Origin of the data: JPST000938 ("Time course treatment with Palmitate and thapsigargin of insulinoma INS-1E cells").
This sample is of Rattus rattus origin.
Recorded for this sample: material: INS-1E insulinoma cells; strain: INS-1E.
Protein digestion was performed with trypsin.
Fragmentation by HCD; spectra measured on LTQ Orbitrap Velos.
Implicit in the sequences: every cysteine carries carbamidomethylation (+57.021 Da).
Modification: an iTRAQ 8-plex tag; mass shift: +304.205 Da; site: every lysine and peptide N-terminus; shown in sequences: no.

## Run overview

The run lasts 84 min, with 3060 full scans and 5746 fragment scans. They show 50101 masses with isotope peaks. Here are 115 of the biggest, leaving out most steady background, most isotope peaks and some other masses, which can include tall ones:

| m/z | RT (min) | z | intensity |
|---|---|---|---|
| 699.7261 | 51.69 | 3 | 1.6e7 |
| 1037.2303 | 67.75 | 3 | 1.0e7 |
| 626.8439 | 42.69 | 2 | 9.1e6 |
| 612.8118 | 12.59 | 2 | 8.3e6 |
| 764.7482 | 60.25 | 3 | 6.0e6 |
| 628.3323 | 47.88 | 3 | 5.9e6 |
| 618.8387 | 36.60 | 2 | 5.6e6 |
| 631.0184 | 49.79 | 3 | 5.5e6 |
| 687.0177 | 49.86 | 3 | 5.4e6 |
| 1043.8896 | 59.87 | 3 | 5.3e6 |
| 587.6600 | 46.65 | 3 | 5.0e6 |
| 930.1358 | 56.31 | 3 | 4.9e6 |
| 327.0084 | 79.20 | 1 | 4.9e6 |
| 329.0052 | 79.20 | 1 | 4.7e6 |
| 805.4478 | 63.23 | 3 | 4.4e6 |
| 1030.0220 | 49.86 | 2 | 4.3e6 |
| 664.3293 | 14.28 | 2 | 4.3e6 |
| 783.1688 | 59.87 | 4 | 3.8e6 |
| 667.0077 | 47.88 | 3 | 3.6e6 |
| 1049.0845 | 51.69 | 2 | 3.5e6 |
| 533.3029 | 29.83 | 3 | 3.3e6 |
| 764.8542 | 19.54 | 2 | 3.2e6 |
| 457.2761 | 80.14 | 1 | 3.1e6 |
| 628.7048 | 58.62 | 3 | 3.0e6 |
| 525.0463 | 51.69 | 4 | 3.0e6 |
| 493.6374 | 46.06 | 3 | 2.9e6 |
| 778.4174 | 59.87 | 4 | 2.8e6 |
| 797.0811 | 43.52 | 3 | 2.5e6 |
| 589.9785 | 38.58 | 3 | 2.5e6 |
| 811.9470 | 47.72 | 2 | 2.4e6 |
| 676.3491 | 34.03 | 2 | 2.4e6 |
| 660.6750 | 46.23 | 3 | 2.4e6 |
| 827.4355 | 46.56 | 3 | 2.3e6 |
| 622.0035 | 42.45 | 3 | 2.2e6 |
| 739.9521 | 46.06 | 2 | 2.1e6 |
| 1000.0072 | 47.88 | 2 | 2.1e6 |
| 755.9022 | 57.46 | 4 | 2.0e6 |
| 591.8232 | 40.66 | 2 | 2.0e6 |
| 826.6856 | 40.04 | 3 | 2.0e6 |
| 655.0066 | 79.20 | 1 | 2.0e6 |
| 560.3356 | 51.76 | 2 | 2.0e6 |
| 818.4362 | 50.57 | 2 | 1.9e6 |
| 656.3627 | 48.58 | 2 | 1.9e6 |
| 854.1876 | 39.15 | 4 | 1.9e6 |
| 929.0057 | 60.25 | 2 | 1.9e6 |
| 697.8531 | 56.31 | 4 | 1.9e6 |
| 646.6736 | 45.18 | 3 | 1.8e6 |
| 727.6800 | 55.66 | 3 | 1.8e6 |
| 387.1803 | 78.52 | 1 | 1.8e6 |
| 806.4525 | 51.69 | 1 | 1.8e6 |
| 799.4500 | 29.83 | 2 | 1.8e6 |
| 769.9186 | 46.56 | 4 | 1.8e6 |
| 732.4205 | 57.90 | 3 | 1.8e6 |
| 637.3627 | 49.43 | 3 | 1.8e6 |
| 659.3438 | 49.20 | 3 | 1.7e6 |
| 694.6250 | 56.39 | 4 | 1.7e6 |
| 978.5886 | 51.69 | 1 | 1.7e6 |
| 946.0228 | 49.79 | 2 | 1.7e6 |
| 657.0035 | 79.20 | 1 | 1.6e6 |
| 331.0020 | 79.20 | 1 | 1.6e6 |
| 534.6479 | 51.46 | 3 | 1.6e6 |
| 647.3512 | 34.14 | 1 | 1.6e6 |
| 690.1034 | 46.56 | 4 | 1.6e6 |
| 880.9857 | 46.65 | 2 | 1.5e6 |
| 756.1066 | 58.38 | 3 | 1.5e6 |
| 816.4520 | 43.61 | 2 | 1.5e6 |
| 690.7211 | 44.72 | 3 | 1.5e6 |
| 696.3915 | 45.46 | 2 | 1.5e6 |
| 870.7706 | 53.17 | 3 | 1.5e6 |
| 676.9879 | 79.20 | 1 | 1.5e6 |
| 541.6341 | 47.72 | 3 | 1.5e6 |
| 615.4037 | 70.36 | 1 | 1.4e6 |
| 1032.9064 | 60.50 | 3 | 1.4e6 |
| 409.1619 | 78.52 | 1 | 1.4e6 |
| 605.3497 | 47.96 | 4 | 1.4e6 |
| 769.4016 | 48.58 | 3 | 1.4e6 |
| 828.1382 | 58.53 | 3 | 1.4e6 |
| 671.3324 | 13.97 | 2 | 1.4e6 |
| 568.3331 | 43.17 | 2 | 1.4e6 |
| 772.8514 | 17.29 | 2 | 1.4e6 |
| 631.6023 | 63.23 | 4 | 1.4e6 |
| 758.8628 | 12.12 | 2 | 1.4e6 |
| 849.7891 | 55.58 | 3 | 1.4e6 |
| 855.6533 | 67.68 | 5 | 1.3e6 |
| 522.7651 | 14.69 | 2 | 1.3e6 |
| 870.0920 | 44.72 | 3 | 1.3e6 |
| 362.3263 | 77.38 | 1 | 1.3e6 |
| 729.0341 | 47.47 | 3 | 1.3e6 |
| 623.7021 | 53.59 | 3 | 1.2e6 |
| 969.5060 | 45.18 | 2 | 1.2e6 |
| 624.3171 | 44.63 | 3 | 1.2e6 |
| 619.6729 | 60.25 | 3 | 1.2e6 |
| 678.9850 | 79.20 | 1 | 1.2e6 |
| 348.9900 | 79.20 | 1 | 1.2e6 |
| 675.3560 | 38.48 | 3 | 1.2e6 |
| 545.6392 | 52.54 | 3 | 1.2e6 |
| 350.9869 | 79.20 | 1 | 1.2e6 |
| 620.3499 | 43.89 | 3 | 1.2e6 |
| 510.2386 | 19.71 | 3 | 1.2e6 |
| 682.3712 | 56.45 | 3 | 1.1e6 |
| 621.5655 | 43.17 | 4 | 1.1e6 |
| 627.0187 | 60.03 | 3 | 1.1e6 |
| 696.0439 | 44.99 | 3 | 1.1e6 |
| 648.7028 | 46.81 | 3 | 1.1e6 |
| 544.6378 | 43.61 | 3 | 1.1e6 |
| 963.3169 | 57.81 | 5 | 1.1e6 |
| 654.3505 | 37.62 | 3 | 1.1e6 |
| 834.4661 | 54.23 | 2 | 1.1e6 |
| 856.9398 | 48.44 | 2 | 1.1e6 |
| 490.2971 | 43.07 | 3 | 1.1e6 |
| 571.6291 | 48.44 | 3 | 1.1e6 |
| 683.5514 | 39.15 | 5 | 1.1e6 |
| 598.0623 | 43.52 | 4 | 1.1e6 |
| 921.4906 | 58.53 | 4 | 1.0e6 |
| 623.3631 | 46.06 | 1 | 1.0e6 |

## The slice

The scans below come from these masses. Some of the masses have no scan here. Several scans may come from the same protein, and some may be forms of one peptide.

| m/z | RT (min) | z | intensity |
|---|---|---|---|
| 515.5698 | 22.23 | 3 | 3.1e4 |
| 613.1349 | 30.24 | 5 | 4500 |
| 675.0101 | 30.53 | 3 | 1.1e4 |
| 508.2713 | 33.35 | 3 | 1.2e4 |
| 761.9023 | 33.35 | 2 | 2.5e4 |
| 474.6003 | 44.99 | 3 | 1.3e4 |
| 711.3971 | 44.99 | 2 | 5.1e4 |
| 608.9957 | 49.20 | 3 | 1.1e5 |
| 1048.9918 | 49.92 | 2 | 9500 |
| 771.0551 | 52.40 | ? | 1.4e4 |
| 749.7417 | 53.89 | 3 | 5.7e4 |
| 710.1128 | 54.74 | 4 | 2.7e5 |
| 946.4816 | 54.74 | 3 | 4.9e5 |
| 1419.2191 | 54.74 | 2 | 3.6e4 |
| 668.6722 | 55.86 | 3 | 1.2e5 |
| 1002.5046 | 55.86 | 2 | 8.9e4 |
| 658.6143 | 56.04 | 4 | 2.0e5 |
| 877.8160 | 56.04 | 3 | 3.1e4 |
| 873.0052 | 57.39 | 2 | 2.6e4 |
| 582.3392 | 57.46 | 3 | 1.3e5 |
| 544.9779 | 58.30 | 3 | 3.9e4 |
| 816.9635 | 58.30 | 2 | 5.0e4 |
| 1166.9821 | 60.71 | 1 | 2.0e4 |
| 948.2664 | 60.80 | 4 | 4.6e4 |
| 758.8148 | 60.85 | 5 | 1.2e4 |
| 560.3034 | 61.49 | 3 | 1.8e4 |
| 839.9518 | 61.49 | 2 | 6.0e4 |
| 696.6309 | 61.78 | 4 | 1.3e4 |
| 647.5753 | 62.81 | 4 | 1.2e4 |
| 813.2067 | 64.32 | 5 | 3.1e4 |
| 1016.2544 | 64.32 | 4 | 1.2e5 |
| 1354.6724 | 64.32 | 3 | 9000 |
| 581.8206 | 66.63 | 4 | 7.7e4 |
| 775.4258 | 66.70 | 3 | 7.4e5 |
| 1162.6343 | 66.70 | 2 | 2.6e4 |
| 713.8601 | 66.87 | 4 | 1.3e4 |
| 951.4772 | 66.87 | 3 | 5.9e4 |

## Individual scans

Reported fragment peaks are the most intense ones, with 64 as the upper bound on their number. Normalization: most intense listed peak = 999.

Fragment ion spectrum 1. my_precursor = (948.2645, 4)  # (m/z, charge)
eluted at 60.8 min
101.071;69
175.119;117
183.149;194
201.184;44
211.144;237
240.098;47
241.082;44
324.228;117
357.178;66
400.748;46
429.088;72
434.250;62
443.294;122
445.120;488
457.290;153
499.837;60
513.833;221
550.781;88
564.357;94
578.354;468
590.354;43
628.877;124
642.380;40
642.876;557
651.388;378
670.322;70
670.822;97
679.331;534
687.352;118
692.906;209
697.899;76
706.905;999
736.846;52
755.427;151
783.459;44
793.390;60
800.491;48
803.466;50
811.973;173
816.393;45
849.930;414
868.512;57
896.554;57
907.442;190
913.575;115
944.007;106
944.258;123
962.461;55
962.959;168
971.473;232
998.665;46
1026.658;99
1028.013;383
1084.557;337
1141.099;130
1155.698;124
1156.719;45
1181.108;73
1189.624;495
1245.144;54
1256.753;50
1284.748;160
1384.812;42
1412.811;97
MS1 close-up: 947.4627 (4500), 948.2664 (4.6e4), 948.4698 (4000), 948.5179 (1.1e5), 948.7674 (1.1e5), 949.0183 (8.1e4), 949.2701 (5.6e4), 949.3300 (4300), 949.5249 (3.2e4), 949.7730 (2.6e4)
What each peak is: 175.119 -> y1 +R | 687.352 -> y5 | 816.393 -> y6 +E | 550.781 -> y8++ +RQ | 679.331 -> y10++ +QE | 736.846 -> y11++ +D | 793.390 -> y12++ +L | 849.930 -> y13++ +L | 907.442 -> y14++ +D | 971.473 -> y15++ +Q | 1028.013 -> y16++ +L | 1084.557 -> y17++ +L | 1141.099 -> y18++ +L | 1189.624 -> y19++ +P | 434.250 -> b1 +E | 590.354 -> b2 +R | 800.491 -> b4 +PL | 400.748 -> b4++ | 913.575 -> b5 +L | 457.290 -> b5++ | 1026.658 -> b6 +L | 513.833 -> b6++ | 1155.698 -> b7 +E | 578.354 -> b7++ | 1284.748 -> b8 +E | 642.876 -> b8++ | 1412.811 -> b9 +Q | 706.905 -> b9++ | 755.427 -> b10++ +P | 811.973 -> b11++ +L | 868.512 -> b12++ +L | 670.322 -> y5-NH3 | 670.822 -> y10-NH3++ | 962.461 -> y15-H2O++ | 962.959 -> y15-NH3++ | 1181.108 -> y19-NH3++ | 1245.144 -> y20-NH3++ | 783.459 -> b4-NH3 | 896.554 -> b5-NH3 | 697.899 -> b9-H2O++ | 803.466 -> b11-NH3++ | 998.665 -> a6 | 1256.753 -> a8 | 1384.812 -> a9 | 944.007 -> precursor-NH3++++ | 183.149 -> PL-CO internal | 211.144 -> PL internal | 324.228 -> PLL internal | 357.178 -> LQD internal | 101.071 -> imm. Q | 944.258 -> precursor-NH3++++ isotope | 1156.719 -> b7 isotope
Possible identities:
1. ERPLLLEEQPLLLQDLLDQERQEQQQQR, probability 0.99

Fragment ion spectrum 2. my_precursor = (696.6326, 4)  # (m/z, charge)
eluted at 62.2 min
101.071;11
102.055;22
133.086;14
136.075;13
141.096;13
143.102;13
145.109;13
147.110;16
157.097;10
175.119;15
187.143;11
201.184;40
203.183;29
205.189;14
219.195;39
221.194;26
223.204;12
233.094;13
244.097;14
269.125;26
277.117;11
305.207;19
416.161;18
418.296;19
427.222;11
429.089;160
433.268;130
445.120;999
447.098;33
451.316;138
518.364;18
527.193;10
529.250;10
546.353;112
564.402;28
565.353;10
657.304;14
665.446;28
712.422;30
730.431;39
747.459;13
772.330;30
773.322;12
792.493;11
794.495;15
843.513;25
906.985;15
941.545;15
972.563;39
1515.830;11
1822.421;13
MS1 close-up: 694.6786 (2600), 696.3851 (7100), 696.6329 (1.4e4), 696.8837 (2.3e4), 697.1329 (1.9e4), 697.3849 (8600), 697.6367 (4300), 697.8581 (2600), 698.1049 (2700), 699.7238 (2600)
What each peak is: 451.316 -> y1 +K | 564.402 -> y2 +L | 665.446 -> y3 +T | 794.495 -> y4 +E | 941.545 -> y5 +F | 433.268 -> b1 +Q | 546.353 -> b2 +L | 730.431 -> b4 +PS | 843.513 -> b5 +I | 972.563 -> b6 +E | 712.422 -> b4-H2O | 518.364 -> a2 | 269.125 -> PGN internal | 416.161 -> PGNM[Oxidation] internal | 427.222 -> PSIE internal | 657.304 -> PGNM[Oxidation]LQ internal | 101.071 -> imm. Q | 102.055 -> imm. E | 305.207 -> tag ion
Possible identities:
1. QLPSIEPGNM[Oxidation]LQDVFETLK, probability 0.99

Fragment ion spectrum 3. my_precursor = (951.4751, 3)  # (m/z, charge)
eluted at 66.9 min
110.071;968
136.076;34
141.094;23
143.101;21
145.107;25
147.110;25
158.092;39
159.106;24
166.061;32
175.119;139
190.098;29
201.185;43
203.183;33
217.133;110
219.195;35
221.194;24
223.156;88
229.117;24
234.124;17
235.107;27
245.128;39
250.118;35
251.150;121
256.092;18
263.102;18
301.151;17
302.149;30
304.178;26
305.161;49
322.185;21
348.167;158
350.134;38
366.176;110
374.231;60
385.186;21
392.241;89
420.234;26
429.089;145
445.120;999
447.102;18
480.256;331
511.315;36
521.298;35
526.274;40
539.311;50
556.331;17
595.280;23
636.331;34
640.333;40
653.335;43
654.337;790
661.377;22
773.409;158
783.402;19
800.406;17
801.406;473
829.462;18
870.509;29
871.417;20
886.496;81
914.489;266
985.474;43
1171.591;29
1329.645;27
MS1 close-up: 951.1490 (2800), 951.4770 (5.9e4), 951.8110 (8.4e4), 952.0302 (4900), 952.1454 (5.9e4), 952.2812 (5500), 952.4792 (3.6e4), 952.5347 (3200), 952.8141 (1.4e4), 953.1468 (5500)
What each peak is: 175.119 -> y1 +R | 322.185 -> y2 +F | 480.256 -> y4 +SA | 595.280 -> y5 +D | 871.417 -> y7 +YL | 985.474 -> y8 +N | 1171.591 -> y10 +SV | 1329.645 -> y12 +GT | 392.241 -> b1 +S | 539.311 -> b2 +F | 654.337 -> b3 +D | 801.406 -> b4 +F | 914.489 -> b5 +I | 526.274 -> b6++ +H | 640.333 -> b8++ +LD | 158.092 -> y1-NH3 | 304.178 -> y2-H2O | 305.161 -> y2-NH3 | 521.298 -> b2-H2O | 636.331 -> b3-H2O | 783.402 -> b4-H2O | 511.315 -> a2 | 773.409 -> a4 | 886.496 -> a5 | 217.133 -> PF-CO internal | 223.156 -> IH-CO internal | 229.117 -> LD internal | 235.107 -> FD-CO internal | 245.128 -> PF internal | 251.150 -> IH internal | 263.102 -> FD internal | 301.151 -> SVN internal | 302.149 -> PFG internal | 366.176 -> HLD internal | 110.071 -> imm. H | 136.076 -> imm. Y
Possible identities:
1. SFDFIHLDPFGTSVNYLDSAFR, probability 0.99

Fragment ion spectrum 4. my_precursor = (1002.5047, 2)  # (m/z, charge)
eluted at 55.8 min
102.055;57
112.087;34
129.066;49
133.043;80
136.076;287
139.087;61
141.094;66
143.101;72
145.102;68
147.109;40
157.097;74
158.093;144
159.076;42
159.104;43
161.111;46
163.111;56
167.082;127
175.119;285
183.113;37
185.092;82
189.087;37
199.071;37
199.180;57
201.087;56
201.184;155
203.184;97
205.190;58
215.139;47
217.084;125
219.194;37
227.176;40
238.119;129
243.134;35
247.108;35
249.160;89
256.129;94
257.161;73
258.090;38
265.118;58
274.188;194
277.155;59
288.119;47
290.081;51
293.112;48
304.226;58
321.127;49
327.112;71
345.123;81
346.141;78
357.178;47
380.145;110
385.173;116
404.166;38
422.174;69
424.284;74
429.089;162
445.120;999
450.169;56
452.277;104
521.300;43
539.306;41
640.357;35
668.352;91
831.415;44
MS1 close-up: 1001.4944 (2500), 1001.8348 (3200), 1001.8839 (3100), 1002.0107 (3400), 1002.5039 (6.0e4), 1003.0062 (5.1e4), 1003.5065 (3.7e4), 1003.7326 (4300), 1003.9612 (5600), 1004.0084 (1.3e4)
What each peak is: 175.119 -> y1 +R | 274.188 -> y2 +V | 452.277 -> b1 +F | 539.306 -> b2 +S | 668.352 -> b3 +E | 831.415 -> b4 +Y | 158.093 -> y1-NH3 | 257.161 -> y2-NH3 | 521.300 -> b2-H2O | 424.284 -> a1 | 640.357 -> a3 | 238.119 -> PSA-H2O internal | 256.129 -> PSA internal | 288.119 -> SAE internal | 327.112 -> CPS-H2O internal | 345.123 -> CPS internal | 380.145 -> SEY internal | 385.173 -> PSAE internal | 102.055 -> imm. E | 112.087 -> imm. R-NH3 | 133.043 -> imm. C(cam) | 136.076 -> imm. Y
Possible identities:
1. FSEYLLECPSAEVR, probability 0.90

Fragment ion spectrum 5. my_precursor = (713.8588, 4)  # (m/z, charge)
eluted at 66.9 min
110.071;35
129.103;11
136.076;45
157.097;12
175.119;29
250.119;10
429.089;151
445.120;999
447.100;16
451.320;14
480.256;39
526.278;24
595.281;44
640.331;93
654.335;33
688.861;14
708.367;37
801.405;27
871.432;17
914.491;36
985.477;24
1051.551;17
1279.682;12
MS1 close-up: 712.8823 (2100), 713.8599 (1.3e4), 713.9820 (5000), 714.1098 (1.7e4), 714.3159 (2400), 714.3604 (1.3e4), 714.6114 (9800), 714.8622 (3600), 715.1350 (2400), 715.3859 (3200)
Same neutral mass as scan 3, in a different charge state and at about the same time. Recurring here: scan 3's b5, b6++, b8++, y1, y4, y5, y7 and y8.
What each peak is: 175.119 -> y1 +R | 480.256 -> y4 +SAF | 595.281 -> y5 +D | 708.367 -> y6 +L | 871.432 -> y7 +Y | 985.477 -> y8 +N | 654.335 -> b3 +SFD | 801.405 -> b4 +F | 914.491 -> b5 +I | 1051.551 -> b6 +H | 526.278 -> b6++ | 1279.682 -> b8 +LD | 640.331 -> b8++ | 688.861 -> b9++ +P | 110.071 -> imm. H | 136.076 -> imm. Y
Possible identities:
1. SFDFIHLDPFGTSVNYLDSAFR, probability 0.99

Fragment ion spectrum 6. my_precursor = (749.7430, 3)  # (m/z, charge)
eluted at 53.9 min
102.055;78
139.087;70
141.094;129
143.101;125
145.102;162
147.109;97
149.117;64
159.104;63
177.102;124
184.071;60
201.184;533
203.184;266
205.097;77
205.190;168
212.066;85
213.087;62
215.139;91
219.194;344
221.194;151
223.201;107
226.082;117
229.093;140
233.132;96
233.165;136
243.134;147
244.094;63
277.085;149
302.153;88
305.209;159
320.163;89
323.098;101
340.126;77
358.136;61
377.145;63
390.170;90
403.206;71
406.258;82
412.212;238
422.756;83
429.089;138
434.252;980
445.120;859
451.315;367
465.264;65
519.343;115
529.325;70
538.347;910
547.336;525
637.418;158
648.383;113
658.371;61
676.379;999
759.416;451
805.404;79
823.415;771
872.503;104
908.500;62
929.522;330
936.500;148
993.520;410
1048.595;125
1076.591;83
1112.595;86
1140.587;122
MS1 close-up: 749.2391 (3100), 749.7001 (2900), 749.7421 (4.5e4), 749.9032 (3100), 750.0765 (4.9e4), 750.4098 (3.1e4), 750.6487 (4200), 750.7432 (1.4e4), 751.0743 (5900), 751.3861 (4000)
What each peak is: 451.315 -> y1 +K | 538.347 -> y2 +S | 637.418 -> y3 +V | 434.252 -> b1 +E | 547.336 -> b2 +L | 676.379 -> b3 +E | 823.415 -> b4 +M[Oxidation] | 936.500 -> b5 +I | 993.520 -> b6 +G | 1140.587 -> b7 +F | 529.325 -> b2-H2O | 658.371 -> b3-H2O | 759.416 -> b4-CH4SO | 805.404 -> b4-H2O | 872.503 -> b5-CH4SO | 929.522 -> b6-CH4SO | 1076.591 -> b7-CH4SO | 406.258 -> a1 | 519.343 -> a2 | 648.383 -> a3 | 908.500 -> a5 | 1112.595 -> a7 | 177.102 -> GF-CO internal | 205.097 -> GF internal | 215.139 -> LE-CO internal | 226.082 -> EN-H2O internal | 229.093 -> NN internal | 243.134 -> LE internal | 244.094 -> EN internal | 277.085 -> EM[Oxidation] internal | 340.126 -> ENN-H2O internal | 358.136 -> ENN internal | 390.170 -> LEM[Oxidation] internal | 102.055 -> imm. E | 305.209 -> tag ion
Possible identities:
1. ELEM[Oxidation]IGFIENNVSK, probability 0.99

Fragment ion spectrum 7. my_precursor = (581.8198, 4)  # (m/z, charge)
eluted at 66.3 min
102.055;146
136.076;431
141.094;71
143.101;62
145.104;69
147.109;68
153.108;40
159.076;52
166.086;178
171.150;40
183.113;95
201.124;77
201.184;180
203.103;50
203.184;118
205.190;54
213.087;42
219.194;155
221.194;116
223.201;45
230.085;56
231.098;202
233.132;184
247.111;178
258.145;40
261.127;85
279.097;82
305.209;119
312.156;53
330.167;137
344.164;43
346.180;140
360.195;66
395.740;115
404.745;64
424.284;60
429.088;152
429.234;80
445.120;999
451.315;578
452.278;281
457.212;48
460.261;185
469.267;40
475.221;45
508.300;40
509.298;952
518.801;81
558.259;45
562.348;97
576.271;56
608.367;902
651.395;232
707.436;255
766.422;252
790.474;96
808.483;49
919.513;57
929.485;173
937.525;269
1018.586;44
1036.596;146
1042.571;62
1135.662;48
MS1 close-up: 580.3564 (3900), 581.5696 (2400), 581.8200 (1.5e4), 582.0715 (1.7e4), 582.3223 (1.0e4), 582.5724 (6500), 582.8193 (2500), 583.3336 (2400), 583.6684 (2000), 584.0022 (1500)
What each peak is: 451.315 -> y1 +K | 651.395 -> y3 +AE | 766.422 -> y4 +D | 929.485 -> y5 +Y | 1042.571 -> y6 +I | 452.278 -> b1 +F | 509.298 -> b2 +G | 608.367 -> b3 +V | 707.436 -> b4 +V | 808.483 -> b5 +T | 937.525 -> b6 +E | 1036.596 -> b7 +V | 1135.662 -> b8 +V | 562.348 -> y2-H2O | 790.474 -> b5-H2O | 919.513 -> b6-H2O | 1018.586 -> b7-H2O | 424.284 -> a1 | 183.113 -> VT-H2O internal | 201.124 -> VT internal | 203.103 -> TE-CO internal | 213.087 -> TE-H2O internal | 231.098 -> TE internal | 233.132 -> M[Oxidation]I-CO internal | 247.111 -> VM[Oxidation] internal | 261.127 -> M[Oxidation]I internal | 279.097 -> YD internal | 312.156 -> VTE-H2O internal | 330.167 -> VTE internal | 346.180 -> VVM[Oxidation] internal | 360.195 -> VM[Oxidation]I internal | 429.234 -> VVTE internal | 475.221 -> EVVM[Oxidation] internal | 102.055 -> imm. E | 136.076 -> imm. Y | 305.209 -> tag ion
Possible identities:
1. FGVVTEVVM[Oxidation]IYDAEK, probability 0.99

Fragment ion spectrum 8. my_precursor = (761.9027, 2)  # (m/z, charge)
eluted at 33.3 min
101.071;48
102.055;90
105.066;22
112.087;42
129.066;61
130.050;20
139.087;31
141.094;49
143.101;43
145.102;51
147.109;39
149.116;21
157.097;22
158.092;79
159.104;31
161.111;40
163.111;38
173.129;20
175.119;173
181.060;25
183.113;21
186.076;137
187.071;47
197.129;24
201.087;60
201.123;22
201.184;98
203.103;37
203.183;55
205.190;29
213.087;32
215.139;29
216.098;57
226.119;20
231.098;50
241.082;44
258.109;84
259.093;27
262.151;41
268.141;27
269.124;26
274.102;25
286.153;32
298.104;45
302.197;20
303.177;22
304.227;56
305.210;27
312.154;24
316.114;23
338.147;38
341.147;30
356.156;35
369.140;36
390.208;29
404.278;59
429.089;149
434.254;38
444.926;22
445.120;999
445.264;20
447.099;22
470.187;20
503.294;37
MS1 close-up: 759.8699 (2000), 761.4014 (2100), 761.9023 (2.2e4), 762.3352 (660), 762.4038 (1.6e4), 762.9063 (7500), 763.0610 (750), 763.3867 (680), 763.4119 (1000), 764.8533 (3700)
What each peak is: 175.119 -> y1 +R | 303.177 -> y2 +Q | 390.208 -> y3 +S | 503.294 -> y4 +L | 404.278 -> b1 +V | 158.092 -> y1-NH3 | 286.153 -> y2-NH3 | 101.071 -> imm. Q | 102.055 -> imm. E | 112.087 -> imm. R-NH3 | 305.210 -> tag ion
Possible identities:
1. VTEEGAELSQR, probability 0.90

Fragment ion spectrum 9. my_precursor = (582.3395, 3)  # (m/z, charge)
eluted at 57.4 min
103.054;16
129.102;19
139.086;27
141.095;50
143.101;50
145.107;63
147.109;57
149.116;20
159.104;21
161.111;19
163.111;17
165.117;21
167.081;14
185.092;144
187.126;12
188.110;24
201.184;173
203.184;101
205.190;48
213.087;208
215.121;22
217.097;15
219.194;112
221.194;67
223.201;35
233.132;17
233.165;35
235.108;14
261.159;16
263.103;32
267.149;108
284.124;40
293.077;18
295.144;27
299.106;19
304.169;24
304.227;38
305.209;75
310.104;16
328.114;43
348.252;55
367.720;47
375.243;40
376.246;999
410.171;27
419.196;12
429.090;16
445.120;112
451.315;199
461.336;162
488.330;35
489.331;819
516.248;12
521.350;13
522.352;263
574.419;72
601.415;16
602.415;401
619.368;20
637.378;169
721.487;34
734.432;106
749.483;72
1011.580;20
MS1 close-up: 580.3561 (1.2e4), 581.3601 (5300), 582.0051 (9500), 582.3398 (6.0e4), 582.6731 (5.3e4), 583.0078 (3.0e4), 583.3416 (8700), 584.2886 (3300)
What each peak is: 451.315 -> y1 +K | 522.352 -> y2 +A | 637.378 -> y3 +D | 734.432 -> y4 +P | 367.720 -> y4++ | 376.246 -> b1 +A | 489.331 -> b2 +I | 602.415 -> b3 +I | 749.483 -> b4 +F | 1011.580 -> b6 +FD | 619.368 -> y3-H2O | 348.252 -> a1 | 461.336 -> a2 | 574.419 -> a3 | 721.487 -> a4 | 185.092 -> DP-CO internal | 213.087 -> DP internal | 233.165 -> IF-CO internal | 235.108 -> FD-CO internal | 261.159 -> IF internal | 263.103 -> FD internal | 267.149 -> FF-CO internal | 284.124 -> PDA internal | 295.144 -> FF internal | 328.114 -> DPD internal | 410.171 -> FFD internal | 305.209 -> tag ion
Possible identities:
1. AIIFFDPDAK, probability 0.99

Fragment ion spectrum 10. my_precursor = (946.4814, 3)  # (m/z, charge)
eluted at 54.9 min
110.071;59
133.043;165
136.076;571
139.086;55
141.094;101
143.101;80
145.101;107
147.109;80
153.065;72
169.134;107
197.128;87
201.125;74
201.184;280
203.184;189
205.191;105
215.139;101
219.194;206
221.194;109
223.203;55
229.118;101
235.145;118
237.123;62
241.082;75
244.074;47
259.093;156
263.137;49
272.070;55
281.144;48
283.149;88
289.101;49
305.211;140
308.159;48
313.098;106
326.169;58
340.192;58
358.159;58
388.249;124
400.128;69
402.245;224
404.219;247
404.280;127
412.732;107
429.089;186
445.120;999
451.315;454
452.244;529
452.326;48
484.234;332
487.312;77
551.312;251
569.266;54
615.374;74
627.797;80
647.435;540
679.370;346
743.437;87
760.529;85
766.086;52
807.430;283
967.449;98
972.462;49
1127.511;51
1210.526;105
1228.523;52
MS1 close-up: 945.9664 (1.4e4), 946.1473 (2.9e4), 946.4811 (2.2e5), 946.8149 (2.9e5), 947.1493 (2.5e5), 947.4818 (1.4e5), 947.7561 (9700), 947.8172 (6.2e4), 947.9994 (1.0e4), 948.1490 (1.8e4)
What each peak is: 451.315 -> y1 +K | 647.435 -> y3 +PV | 452.244 -> b1 +M[Oxidation] | 551.312 -> b2 +V | 679.370 -> b3 +Q | 807.430 -> b4 +Q | 967.449 -> b5 +C | 1228.523 -> b7 +CT | 487.312 -> b2-CH4SO | 615.374 -> b3-CH4SO | 743.437 -> b4-CH4SO | 1210.526 -> b7-H2O | 326.169 -> DLP internal | 358.159 -> VEE internal | 133.043 -> imm. C(cam) | 136.076 -> imm. Y | 305.211 -> tag ion | 452.326 -> y1 isotope
Possible identities:
1. M[Oxidation]VQQCCTYVEEITDLPVK, probability 0.99

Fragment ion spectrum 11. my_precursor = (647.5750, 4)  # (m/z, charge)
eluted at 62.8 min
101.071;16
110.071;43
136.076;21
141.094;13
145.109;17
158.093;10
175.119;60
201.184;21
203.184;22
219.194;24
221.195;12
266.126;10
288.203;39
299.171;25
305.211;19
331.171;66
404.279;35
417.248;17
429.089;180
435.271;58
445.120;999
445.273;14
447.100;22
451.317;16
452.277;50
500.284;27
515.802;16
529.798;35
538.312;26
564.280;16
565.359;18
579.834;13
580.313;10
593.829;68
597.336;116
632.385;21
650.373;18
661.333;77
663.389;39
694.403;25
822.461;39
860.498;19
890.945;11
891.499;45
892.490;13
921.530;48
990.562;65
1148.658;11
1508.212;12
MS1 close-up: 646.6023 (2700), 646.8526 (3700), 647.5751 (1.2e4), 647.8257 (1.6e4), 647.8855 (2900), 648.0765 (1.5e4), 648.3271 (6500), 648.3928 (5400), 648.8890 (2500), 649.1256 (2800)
What each peak is: 175.119 -> y1 +R | 288.203 -> y2 +I | 417.248 -> y3 +E | 564.280 -> y4 +M[Oxidation] | 661.333 -> y5 +P | 331.171 -> y5++ | 452.277 -> b1 +F | 565.359 -> b2 +L | 694.403 -> b3 +E | 822.461 -> b4 +Q | 921.530 -> b5 +V | 529.798 -> b6++ +H | 593.829 -> b7++ +Q | 650.373 -> b8++ +L | 158.093 -> y1-NH3 | 500.284 -> y4-CH4SO | 597.336 -> y5-CH4SO | 299.171 -> y5-CH4SO++ | 101.071 -> imm. Q | 110.071 -> imm. H | 136.076 -> imm. Y | 305.211 -> tag ion
Possible identities:
1. FLEQVHQLYDDSFPM[Oxidation]EIR, probability 0.99

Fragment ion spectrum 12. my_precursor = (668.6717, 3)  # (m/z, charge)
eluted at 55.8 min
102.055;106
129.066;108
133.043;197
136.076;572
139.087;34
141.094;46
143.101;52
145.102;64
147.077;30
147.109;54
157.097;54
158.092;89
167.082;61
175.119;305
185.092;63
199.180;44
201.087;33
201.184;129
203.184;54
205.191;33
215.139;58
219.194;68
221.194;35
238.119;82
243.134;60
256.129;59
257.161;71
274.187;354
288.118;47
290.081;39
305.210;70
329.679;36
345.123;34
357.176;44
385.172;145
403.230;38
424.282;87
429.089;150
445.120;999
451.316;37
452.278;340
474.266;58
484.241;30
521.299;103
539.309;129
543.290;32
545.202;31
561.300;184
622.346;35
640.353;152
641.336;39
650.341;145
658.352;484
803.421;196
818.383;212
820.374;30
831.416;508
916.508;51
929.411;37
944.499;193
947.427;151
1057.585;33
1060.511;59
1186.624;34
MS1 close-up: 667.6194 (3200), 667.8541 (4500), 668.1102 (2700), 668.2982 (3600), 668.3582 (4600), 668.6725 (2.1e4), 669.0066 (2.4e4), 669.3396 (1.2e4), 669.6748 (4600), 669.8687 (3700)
Same neutral mass as scan 4, in a different charge state and at about the same time. Recurring here: that scan's b1, b2, b4, y1 and y2.
What each peak is: 175.119 -> y1 +R | 274.187 -> y2 +V | 403.230 -> y3 +E | 474.266 -> y4 +A | 561.300 -> y5 +S | 658.352 -> y6 +P | 329.679 -> y6++ | 818.383 -> y7 +C | 947.427 -> y8 +E | 1060.511 -> y9 +L | 452.278 -> b1 +F | 539.309 -> b2 +S | 831.416 -> b4 +EY | 944.499 -> b5 +L | 1057.585 -> b6 +L | 1186.624 -> b7 +E | 158.092 -> y1-NH3 | 257.161 -> y2-NH3 | 543.290 -> y5-H2O | 929.411 -> y8-H2O | 521.299 -> b2-H2O | 650.341 -> b3-H2O | 424.282 -> a1 | 640.353 -> a3 | 803.421 -> a4 | 916.508 -> a5 | 157.097 -> PS-CO internal | 167.082 -> PS-H2O internal | 185.092 -> PS internal | 201.087 -> AE internal | 215.139 -> LE-CO internal | 238.119 -> PSA-H2O internal | 243.134 -> LE internal | 256.129 -> PSA internal | 288.118 -> SAE internal | 290.081 -> EC internal | 345.123 -> CPS internal | 385.172 -> PSAE internal | 484.241 -> PSAEV internal | 102.055 -> imm. E | 133.043 -> imm. C(cam) | 136.076 -> imm. Y | 305.210 -> tag ion
Possible identities:
1. FSEYLLECPSAEVR, probability 0.99

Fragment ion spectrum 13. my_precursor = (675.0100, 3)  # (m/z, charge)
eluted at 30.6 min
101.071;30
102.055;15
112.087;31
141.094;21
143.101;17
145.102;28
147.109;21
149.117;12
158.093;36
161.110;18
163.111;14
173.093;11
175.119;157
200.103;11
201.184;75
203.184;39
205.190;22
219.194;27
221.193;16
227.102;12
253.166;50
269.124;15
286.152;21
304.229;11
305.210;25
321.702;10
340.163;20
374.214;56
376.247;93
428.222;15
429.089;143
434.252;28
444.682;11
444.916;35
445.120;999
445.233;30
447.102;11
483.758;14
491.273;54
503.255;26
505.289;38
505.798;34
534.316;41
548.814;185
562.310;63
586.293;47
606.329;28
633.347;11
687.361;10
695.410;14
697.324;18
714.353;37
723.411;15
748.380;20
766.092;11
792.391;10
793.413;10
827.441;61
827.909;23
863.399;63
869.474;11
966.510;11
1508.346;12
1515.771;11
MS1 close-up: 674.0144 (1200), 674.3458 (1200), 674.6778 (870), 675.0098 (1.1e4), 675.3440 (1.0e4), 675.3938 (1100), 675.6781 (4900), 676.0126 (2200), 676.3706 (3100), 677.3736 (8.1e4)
What each peak is: 175.119 -> y1 +R | 374.214 -> y3 +AQ | 503.255 -> y4 +E | 376.247 -> b1 +A | 505.289 -> b2 +E | 633.347 -> b3 +Q | 748.380 -> b4 +D | 863.399 -> b5 +D | 687.361 -> b9++ | 158.093 -> y1-NH3 | 286.152 -> y2-NH3 | 586.293 -> y5-CH4SO | 714.353 -> y6-CH4SO | 827.441 -> y7-CH4SO | 101.071 -> imm. Q | 102.055 -> imm. E | 112.087 -> imm. R-NH3 | 305.210 -> tag ion
Possible identities:
1. AEQDDLRLQM[Oxidation]EAQR, probability 0.98

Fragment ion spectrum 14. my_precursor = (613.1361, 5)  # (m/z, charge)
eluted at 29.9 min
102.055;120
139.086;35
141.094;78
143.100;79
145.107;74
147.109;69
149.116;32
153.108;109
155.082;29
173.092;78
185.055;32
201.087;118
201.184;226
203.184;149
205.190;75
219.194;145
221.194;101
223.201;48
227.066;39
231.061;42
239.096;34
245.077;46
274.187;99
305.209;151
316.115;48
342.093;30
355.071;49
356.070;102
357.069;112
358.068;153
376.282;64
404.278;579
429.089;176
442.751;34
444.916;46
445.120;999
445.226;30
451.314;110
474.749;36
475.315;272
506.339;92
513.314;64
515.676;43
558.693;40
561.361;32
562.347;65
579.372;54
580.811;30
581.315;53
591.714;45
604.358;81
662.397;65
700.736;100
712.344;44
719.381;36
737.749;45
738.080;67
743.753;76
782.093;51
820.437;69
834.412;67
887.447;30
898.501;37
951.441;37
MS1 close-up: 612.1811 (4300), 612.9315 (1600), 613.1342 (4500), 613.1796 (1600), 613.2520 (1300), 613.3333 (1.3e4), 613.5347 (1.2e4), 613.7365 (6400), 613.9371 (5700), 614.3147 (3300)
What each peak is: no ion series assigned
Possible identities: not identified

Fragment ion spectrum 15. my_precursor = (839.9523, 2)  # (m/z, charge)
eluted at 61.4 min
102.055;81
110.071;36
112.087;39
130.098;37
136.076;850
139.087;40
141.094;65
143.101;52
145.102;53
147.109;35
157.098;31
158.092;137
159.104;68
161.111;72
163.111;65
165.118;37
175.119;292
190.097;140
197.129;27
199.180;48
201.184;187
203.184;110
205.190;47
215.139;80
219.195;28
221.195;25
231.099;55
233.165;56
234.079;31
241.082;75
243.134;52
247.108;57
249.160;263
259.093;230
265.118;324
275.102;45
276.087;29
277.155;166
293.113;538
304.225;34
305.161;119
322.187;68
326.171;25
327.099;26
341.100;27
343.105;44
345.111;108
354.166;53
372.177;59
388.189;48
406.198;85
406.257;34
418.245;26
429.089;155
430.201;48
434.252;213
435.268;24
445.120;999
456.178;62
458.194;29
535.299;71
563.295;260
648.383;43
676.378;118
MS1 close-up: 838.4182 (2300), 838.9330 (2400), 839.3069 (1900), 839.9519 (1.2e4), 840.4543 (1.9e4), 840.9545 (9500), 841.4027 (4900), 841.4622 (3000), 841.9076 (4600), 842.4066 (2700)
What each peak is: 175.119 -> y1 +R | 322.187 -> y2 +F | 435.268 -> y3 +I | 434.252 -> b1 +E | 563.295 -> b2 +E | 676.378 -> b3 +I | 158.092 -> y1-NH3 | 305.161 -> y2-NH3 | 418.245 -> y3-NH3 | 406.257 -> a1 | 535.299 -> a2 | 648.383 -> a3 | 388.189 -> EIY-H2O internal | 406.198 -> EIY internal | 456.178 -> YEY internal | 102.055 -> imm. E | 112.087 -> imm. R-NH3 | 136.076 -> imm. Y
Possible identities:
1. EEIYEYIIFR, probability 0.99

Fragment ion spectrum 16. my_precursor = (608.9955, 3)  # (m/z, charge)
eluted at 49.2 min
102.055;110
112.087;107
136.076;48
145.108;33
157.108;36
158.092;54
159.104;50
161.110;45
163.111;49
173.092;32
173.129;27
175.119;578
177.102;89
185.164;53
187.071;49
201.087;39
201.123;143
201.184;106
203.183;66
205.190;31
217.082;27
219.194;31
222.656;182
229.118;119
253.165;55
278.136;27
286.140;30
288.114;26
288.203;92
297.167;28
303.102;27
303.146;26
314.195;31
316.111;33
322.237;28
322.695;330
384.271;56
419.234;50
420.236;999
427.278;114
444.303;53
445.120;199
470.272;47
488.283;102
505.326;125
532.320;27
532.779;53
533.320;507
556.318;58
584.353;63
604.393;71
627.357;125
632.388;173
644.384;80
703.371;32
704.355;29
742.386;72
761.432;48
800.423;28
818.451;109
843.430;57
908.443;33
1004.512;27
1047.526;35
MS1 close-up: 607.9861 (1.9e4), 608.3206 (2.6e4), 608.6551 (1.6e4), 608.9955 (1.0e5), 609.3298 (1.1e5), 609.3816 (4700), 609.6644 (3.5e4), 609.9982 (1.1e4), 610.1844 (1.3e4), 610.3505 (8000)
What each peak is: 175.119 -> y1 +R | 444.303 -> y3 +IR | 222.656 -> y3++ | 644.384 -> y5 +AE | 322.695 -> y5++ | 532.779 -> y9++ | 703.371 -> y12++ +LVE | 420.236 -> b1 +D | 533.320 -> b2 +L | 632.388 -> b3 +V | 761.432 -> b4 +E | 818.451 -> b5 +G | 157.108 -> y1-H2O | 158.092 -> y1-NH3 | 314.195 -> y2-NH3 | 427.278 -> y3-NH3 | 556.318 -> y4-NH3 | 627.357 -> y5-NH3 | 742.386 -> y6-NH3 | 843.430 -> y7-NH3 | 1047.526 -> y9-NH3 | 505.326 -> a2 | 604.393 -> a3 | 173.092 -> AE-CO internal | 187.071 -> EG internal | 201.087 -> AE internal | 201.123 -> VE-CO internal | 217.082 -> TD internal | 229.118 -> VE internal | 286.140 -> VEG internal | 288.114 -> TDA internal | 316.111 -> DAE internal | 470.272 -> AEIR internal | 102.055 -> imm. E | 112.087 -> imm. R-NH3
Possible identities:
1. DLVEGFTDAEIRR, probability 0.99

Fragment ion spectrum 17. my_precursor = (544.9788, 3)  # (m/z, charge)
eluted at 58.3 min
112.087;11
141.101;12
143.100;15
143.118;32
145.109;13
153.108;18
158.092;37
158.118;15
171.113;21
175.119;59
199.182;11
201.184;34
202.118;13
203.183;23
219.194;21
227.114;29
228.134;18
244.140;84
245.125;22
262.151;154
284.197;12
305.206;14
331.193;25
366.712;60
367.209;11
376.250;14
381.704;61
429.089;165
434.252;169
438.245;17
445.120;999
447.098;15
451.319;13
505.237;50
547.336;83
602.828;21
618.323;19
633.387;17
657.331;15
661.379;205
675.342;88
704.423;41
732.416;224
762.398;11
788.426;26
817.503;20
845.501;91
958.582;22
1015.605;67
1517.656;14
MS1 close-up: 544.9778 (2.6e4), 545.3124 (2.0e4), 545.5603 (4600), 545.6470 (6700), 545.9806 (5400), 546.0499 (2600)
What each peak is: 175.119 -> y1 +R | 262.151 -> y2 +S | 505.237 -> y5 +AGD | 618.323 -> y6 +L | 675.342 -> y7 +G | 788.426 -> y8 +I | 434.252 -> b1 +E | 547.336 -> b2 +L | 661.379 -> b3 +N | 732.416 -> b4 +A | 845.501 -> b5 +L | 958.582 -> b6 +I | 1015.605 -> b7 +G | 158.092 -> y1-NH3 | 244.140 -> y2-H2O | 245.125 -> y2-NH3 | 657.331 -> y7-H2O | 633.387 -> a3 | 704.423 -> a4 | 817.503 -> a5 | 143.118 -> IG-CO internal | 171.113 -> IG internal | 228.134 -> LN internal | 284.197 -> LIG internal | 112.087 -> imm. R-NH3
Possible identities:
1. ELNALIGLAGDSR, probability 0.99

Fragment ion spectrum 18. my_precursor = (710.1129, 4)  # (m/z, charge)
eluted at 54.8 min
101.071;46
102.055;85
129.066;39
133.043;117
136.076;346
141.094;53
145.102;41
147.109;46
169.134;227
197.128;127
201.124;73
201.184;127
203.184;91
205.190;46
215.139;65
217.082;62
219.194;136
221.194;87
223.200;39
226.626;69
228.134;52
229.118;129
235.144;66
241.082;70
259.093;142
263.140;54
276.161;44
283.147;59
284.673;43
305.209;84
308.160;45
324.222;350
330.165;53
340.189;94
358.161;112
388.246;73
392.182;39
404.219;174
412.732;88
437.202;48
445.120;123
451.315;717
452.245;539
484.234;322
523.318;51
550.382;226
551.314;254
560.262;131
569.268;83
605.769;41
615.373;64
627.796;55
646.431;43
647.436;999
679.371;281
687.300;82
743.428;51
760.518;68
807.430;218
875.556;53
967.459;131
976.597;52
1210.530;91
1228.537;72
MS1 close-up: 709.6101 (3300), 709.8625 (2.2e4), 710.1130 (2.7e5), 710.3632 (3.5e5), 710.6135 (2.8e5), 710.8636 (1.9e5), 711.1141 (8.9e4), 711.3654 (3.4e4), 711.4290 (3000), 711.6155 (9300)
Same neutral mass as scan 10, in a different charge state and at about the same time. Shared peaks include that scan's b1, b2, b3, b4, b5, b7, y1 and y3.
What each peak is: 451.315 -> y1 +K | 550.382 -> y2 +V | 647.436 -> y3 +P | 324.222 -> y3++ | 760.518 -> y4 +L | 976.597 -> y6 +TD | 452.245 -> b1 +M[Oxidation] | 551.314 -> b2 +V | 679.371 -> b3 +Q | 807.430 -> b4 +Q | 967.459 -> b5 +C | 1228.537 -> b7 +CT | 615.373 -> b3-CH4SO | 743.428 -> b4-CH4SO | 1210.530 -> b7-H2O | 523.318 -> a2 | 169.134 -> PV-CO internal | 197.128 -> PV internal | 201.124 -> VE-CO internal | 215.139 -> IT internal | 217.082 -> TD internal | 228.134 -> VQ internal | 229.118 -> VE internal | 235.144 -> YV-CO internal | 241.082 -> EE-H2O internal | 259.093 -> EE internal | 263.140 -> YV internal | 330.165 -> ITD internal | 358.161 -> VEE internal | 392.182 -> YVE internal | 101.071 -> imm. Q | 102.055 -> imm. E | 133.043 -> imm. C(cam) | 136.076 -> imm. Y | 305.209 -> tag ion
Possible identities:
1. M[Oxidation]VQQCCTYVEEITDLPVK, probability 0.99

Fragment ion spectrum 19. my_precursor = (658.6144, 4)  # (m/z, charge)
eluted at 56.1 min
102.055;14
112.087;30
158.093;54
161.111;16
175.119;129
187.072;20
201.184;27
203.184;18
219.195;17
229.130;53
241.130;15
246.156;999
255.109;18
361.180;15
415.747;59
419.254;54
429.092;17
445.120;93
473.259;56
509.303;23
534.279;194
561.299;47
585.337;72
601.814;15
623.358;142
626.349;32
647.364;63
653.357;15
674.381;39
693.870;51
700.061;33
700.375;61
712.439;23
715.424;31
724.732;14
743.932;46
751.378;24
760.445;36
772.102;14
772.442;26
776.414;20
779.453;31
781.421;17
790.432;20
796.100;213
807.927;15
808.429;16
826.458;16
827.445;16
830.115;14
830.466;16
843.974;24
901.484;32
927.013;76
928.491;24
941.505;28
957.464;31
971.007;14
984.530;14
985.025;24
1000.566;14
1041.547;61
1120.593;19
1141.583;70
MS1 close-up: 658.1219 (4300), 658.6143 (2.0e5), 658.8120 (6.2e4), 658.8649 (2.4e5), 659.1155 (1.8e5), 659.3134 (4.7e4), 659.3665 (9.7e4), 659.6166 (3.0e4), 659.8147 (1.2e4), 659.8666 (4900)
What each peak is: 175.119 -> y1 +R | 246.156 -> y2 +A | 361.180 -> y3 +D | 561.299 -> y5 +TV | 674.381 -> y6 +L | 830.466 -> y7 +R | 415.747 -> y7++ | 473.259 -> y8++ +D | 601.814 -> y11++ +GAE | 693.870 -> y13++ +AL | 751.378 -> y14++ +D | 807.927 -> y15++ +L | 700.061 -> y19+++ | 419.254 -> b1 +N | 534.279 -> b2 +D | 647.364 -> b3 +L | 760.445 -> b4 +L | 509.303 -> b6++ +TR | 623.358 -> b8++ +LD | 715.424 -> b10++ +AL | 743.932 -> b11++ +G | 779.453 -> b12++ +A | 843.974 -> b13++ +E | 901.484 -> b14++ +D | 653.357 -> b15+++ +R | 724.732 -> b17+++ +LT | 796.100 -> b19+++ +VD | 158.093 -> y1-NH3 | 229.130 -> y2-NH3 | 928.491 -> y8-NH3 | 984.530 -> y18-NH3++ | 1000.566 -> b6-NH3 | 971.007 -> b15-NH3++ | 187.072 -> DA internal | 102.055 -> imm. E | 112.087 -> imm. R-NH3 | 808.429 -> y15++ isotope | 985.025 -> y18-NH3++ isotope
Possible identities:
1. NDLLTRLDALGAEDRLTVDAR, probability 0.99

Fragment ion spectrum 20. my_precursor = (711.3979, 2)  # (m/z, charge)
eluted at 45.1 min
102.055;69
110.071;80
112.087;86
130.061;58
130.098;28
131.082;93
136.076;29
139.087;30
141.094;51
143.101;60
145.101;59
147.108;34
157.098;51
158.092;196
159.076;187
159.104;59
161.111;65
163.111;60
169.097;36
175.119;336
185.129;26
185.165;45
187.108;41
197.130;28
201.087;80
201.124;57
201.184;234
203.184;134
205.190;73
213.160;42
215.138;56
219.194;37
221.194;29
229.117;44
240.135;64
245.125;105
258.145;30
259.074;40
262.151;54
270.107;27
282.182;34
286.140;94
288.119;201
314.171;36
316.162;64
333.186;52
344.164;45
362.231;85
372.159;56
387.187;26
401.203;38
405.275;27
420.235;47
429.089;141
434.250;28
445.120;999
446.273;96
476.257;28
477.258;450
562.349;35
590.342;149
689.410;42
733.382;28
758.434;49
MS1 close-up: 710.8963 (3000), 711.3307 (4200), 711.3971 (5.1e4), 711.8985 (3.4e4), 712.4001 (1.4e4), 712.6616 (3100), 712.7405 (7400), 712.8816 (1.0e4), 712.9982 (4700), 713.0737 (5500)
What each peak is: 175.119 -> y1 +R | 262.151 -> y2 +S | 333.186 -> y3 +A | 446.273 -> y4 +I | 733.382 -> y7 +SAE | 362.231 -> b1 +G | 477.258 -> b2 +D | 590.342 -> b3 +L | 689.410 -> b4 +V | 158.092 -> y1-NH3 | 245.125 -> y2-NH3 | 316.162 -> y3-NH3 | 758.434 -> b5-H2O | 562.349 -> a3 | 240.135 -> VSA-H2O internal | 258.145 -> VSA internal | 270.107 -> SAE-H2O internal | 288.119 -> SAE internal | 314.171 -> AEI internal | 387.187 -> VSAE internal | 401.203 -> SAEI internal | 102.055 -> imm. E | 112.087 -> imm. R-NH3
Possible identities:
1. GDLVSAEIASR, probability 0.99

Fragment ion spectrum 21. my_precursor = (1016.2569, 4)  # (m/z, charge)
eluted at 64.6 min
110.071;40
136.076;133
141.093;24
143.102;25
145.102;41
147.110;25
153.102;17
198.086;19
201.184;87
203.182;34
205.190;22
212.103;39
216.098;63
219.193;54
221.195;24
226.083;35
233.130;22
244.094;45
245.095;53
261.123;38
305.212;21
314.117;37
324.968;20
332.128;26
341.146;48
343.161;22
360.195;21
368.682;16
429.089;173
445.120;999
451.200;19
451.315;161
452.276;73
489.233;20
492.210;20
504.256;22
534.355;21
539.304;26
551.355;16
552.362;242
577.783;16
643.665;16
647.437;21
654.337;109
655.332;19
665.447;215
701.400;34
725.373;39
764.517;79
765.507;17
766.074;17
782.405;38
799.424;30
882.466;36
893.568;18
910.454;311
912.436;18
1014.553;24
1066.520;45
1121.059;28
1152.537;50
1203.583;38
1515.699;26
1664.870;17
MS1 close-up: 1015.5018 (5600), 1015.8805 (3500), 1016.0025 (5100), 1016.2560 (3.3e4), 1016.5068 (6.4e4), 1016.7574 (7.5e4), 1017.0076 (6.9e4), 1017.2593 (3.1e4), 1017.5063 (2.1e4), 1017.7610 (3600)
What each peak is: 451.315 -> y1 +K | 552.362 -> y2 +T | 665.447 -> y3 +L | 764.517 -> y4 +V | 893.568 -> y5 +E | 452.276 -> b1 +F | 539.304 -> b2 +S | 654.337 -> b3 +D | 725.373 -> b4 +A | 782.405 -> b5 +G | 910.454 -> b6 +Q | 1152.537 -> b17++ | 534.355 -> y2-H2O | 647.437 -> y3-H2O | 882.466 -> a6 | 244.094 -> DAG internal | 314.117 -> PM[Oxidation]S-H2O internal | 332.128 -> PM[Oxidation]S internal | 341.146 -> EPN internal | 343.161 -> NEV internal | 492.210 -> FTNE internal | 110.071 -> imm. H | 136.076 -> imm. Y | 305.212 -> tag ion | 655.332 -> b3 isotope
Possible identities:
1. FSDAGQPM[Oxidation]SFILEFHFEPNEYFTNEVLTK, probability 0.90

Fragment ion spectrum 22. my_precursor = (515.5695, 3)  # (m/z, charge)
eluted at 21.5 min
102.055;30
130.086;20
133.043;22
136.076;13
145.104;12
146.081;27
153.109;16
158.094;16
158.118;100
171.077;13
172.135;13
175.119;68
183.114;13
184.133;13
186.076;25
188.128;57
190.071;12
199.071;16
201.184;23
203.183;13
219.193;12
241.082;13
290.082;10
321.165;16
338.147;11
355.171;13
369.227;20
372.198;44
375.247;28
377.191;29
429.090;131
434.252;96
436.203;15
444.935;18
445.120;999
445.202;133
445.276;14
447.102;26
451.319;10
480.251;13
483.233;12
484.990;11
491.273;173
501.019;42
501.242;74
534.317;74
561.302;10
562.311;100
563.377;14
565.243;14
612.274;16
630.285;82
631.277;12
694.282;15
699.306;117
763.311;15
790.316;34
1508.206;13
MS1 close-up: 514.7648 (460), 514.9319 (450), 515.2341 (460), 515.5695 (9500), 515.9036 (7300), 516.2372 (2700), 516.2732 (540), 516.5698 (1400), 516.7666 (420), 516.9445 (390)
What each peak is: no ion series assigned
Possible identities: no peptide assigned

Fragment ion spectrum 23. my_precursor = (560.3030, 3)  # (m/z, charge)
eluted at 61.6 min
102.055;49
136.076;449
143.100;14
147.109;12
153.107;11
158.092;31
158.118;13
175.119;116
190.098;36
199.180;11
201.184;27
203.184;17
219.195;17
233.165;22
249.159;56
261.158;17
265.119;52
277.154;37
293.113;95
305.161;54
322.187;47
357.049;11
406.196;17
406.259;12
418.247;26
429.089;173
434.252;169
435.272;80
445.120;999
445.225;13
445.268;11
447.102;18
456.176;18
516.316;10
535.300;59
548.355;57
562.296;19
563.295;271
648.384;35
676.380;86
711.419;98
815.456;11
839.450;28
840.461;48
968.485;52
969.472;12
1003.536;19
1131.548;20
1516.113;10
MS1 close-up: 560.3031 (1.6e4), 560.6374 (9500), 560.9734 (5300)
Same neutral mass as scan 15, in a different charge state and at about the same time. Shared peaks include that scan's b1, b2, b3, y1, y2 and y3.
What each peak is: 175.119 -> y1 +R | 322.187 -> y2 +F | 435.272 -> y3 +I | 548.355 -> y4 +I | 711.419 -> y5 +Y | 840.461 -> y6 +E | 1003.536 -> y7 +Y | 434.252 -> b1 +E | 563.295 -> b2 +E | 676.380 -> b3 +I | 839.450 -> b4 +Y | 968.485 -> b5 +E | 1131.548 -> b6 +Y | 158.092 -> y1-NH3 | 305.161 -> y2-NH3 | 418.247 -> y3-NH3 | 406.259 -> a1 | 535.300 -> a2 | 648.384 -> a3 | 233.165 -> IF-CO internal | 249.159 -> IY-CO internal | 261.158 -> IF internal | 265.119 -> YE-CO internal | 277.154 -> IY internal | 293.113 -> YE internal | 406.196 -> EIY internal | 456.176 -> YEY internal | 102.055 -> imm. E | 136.076 -> imm. Y | 969.472 -> b5 isotope
Possible identities:
1. EEIYEYIIFR, probability 0.99

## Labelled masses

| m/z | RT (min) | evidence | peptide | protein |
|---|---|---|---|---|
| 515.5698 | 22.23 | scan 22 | unknown | - |
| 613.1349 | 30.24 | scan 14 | unknown | - |
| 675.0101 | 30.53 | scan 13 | AEQDDLRLQM[Oxidation]EAQR | Akap9 |
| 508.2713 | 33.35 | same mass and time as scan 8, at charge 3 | VTEEGAELSQR | Akap9 |
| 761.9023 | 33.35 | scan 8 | VTEEGAELSQR | Akap9 |
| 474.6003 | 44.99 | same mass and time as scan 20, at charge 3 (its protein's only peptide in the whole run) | GDLVSAEIASR | Prrt1 (rests on one peptide) |
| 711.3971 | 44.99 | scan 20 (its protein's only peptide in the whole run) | GDLVSAEIASR | Prrt1 (rests on one peptide) |
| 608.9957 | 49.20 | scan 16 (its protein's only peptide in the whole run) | DLVEGFTDAEIRR | Chd2 (rests on one peptide) |
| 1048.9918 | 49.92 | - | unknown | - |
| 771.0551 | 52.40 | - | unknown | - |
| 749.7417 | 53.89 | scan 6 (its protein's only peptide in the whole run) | ELEM[Oxidation]IGFIENNVSK | Trip13 (rests on one peptide) |
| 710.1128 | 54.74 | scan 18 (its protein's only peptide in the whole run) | M[Oxidation]VQQCCTYVEEITDLPVK | Psmd12 (rests on one peptide) |
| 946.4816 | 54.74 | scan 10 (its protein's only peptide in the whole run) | M[Oxidation]VQQCCTYVEEITDLPVK | Psmd12 (rests on one peptide) |
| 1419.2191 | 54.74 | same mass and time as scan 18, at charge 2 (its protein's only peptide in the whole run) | M[Oxidation]VQQCCTYVEEITDLPVK | Psmd12 (rests on one peptide) |
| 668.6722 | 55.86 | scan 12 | FSEYLLECPSAEVR | Usp9x |
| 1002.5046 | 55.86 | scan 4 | FSEYLLECPSAEVR | Usp9x |
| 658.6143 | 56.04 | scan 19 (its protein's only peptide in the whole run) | NDLLTRLDALGAEDRLTVDAR | Nudt5 (rests on one peptide) |
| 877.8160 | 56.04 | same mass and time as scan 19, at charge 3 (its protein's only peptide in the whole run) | NDLLTRLDALGAEDRLTVDAR | Nudt5 (rests on one peptide) |
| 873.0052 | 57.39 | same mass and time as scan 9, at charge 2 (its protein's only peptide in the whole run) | AIIFFDPDAK | Hnf4a (rests on one peptide) |
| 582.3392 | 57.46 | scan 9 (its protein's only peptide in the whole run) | AIIFFDPDAK | Hnf4a (rests on one peptide) |
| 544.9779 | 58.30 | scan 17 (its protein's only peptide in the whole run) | ELNALIGLAGDSR | Efcab14 (rests on one peptide) |
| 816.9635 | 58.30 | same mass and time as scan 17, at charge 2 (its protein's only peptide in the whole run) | ELNALIGLAGDSR | Efcab14 (rests on one peptide) |
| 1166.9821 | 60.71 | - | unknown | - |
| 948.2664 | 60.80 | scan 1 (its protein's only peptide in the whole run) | ERPLLLEEQPLLLQDLLDQERQEQQQQR | Kmt2c (rests on one peptide) |
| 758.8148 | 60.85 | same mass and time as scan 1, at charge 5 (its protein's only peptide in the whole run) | ERPLLLEEQPLLLQDLLDQERQEQQQQR | Kmt2c (rests on one peptide) |
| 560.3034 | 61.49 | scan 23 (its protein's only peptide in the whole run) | EEIYEYIIFR | Lsm14b (rests on one peptide) |
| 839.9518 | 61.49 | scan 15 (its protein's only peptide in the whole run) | EEIYEYIIFR | Lsm14b (rests on one peptide) |
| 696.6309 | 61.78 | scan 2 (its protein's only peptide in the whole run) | QLPSIEPGNM[Oxidation]LQDVFETLK | Helb (rests on one peptide) |
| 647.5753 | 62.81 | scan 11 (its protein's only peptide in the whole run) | FLEQVHQLYDDSFPM[Oxidation]EIR | Stat1 (rests on one peptide) |
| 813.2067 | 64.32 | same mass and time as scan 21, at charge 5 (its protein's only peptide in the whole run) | FSDAGQPM[Oxidation]SFILEFHFEPNEYFTNEVLTK | Nap1l1 (rests on one peptide) |
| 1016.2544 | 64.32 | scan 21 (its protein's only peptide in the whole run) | FSDAGQPM[Oxidation]SFILEFHFEPNEYFTNEVLTK | Nap1l1 (rests on one peptide) |
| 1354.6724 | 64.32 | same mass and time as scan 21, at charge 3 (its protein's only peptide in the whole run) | FSDAGQPM[Oxidation]SFILEFHFEPNEYFTNEVLTK | Nap1l1 (rests on one peptide) |
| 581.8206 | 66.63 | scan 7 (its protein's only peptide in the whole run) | FGVVTEVVM[Oxidation]IYDAEK | Dazap1 (rests on one peptide) |
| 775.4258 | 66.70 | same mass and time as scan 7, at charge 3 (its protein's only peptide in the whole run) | FGVVTEVVM[Oxidation]IYDAEK | Dazap1 (rests on one peptide) |
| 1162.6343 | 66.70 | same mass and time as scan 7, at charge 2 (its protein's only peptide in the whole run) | FGVVTEVVM[Oxidation]IYDAEK | Dazap1 (rests on one peptide) |
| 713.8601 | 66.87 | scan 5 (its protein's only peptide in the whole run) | SFDFIHLDPFGTSVNYLDSAFR | Trmt1l (rests on one peptide) |
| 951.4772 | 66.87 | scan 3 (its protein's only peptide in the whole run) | SFDFIHLDPFGTSVNYLDSAFR | Trmt1l (rests on one peptide) |

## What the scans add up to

- Scans 8 and 13: 2 peptides of A-kinase anchoring protein 9 (Akap9, A0A0G2K548, Rattus norvegicus). These scans cover residues 1070-1083 and 1766-1776 of its 3847 residues.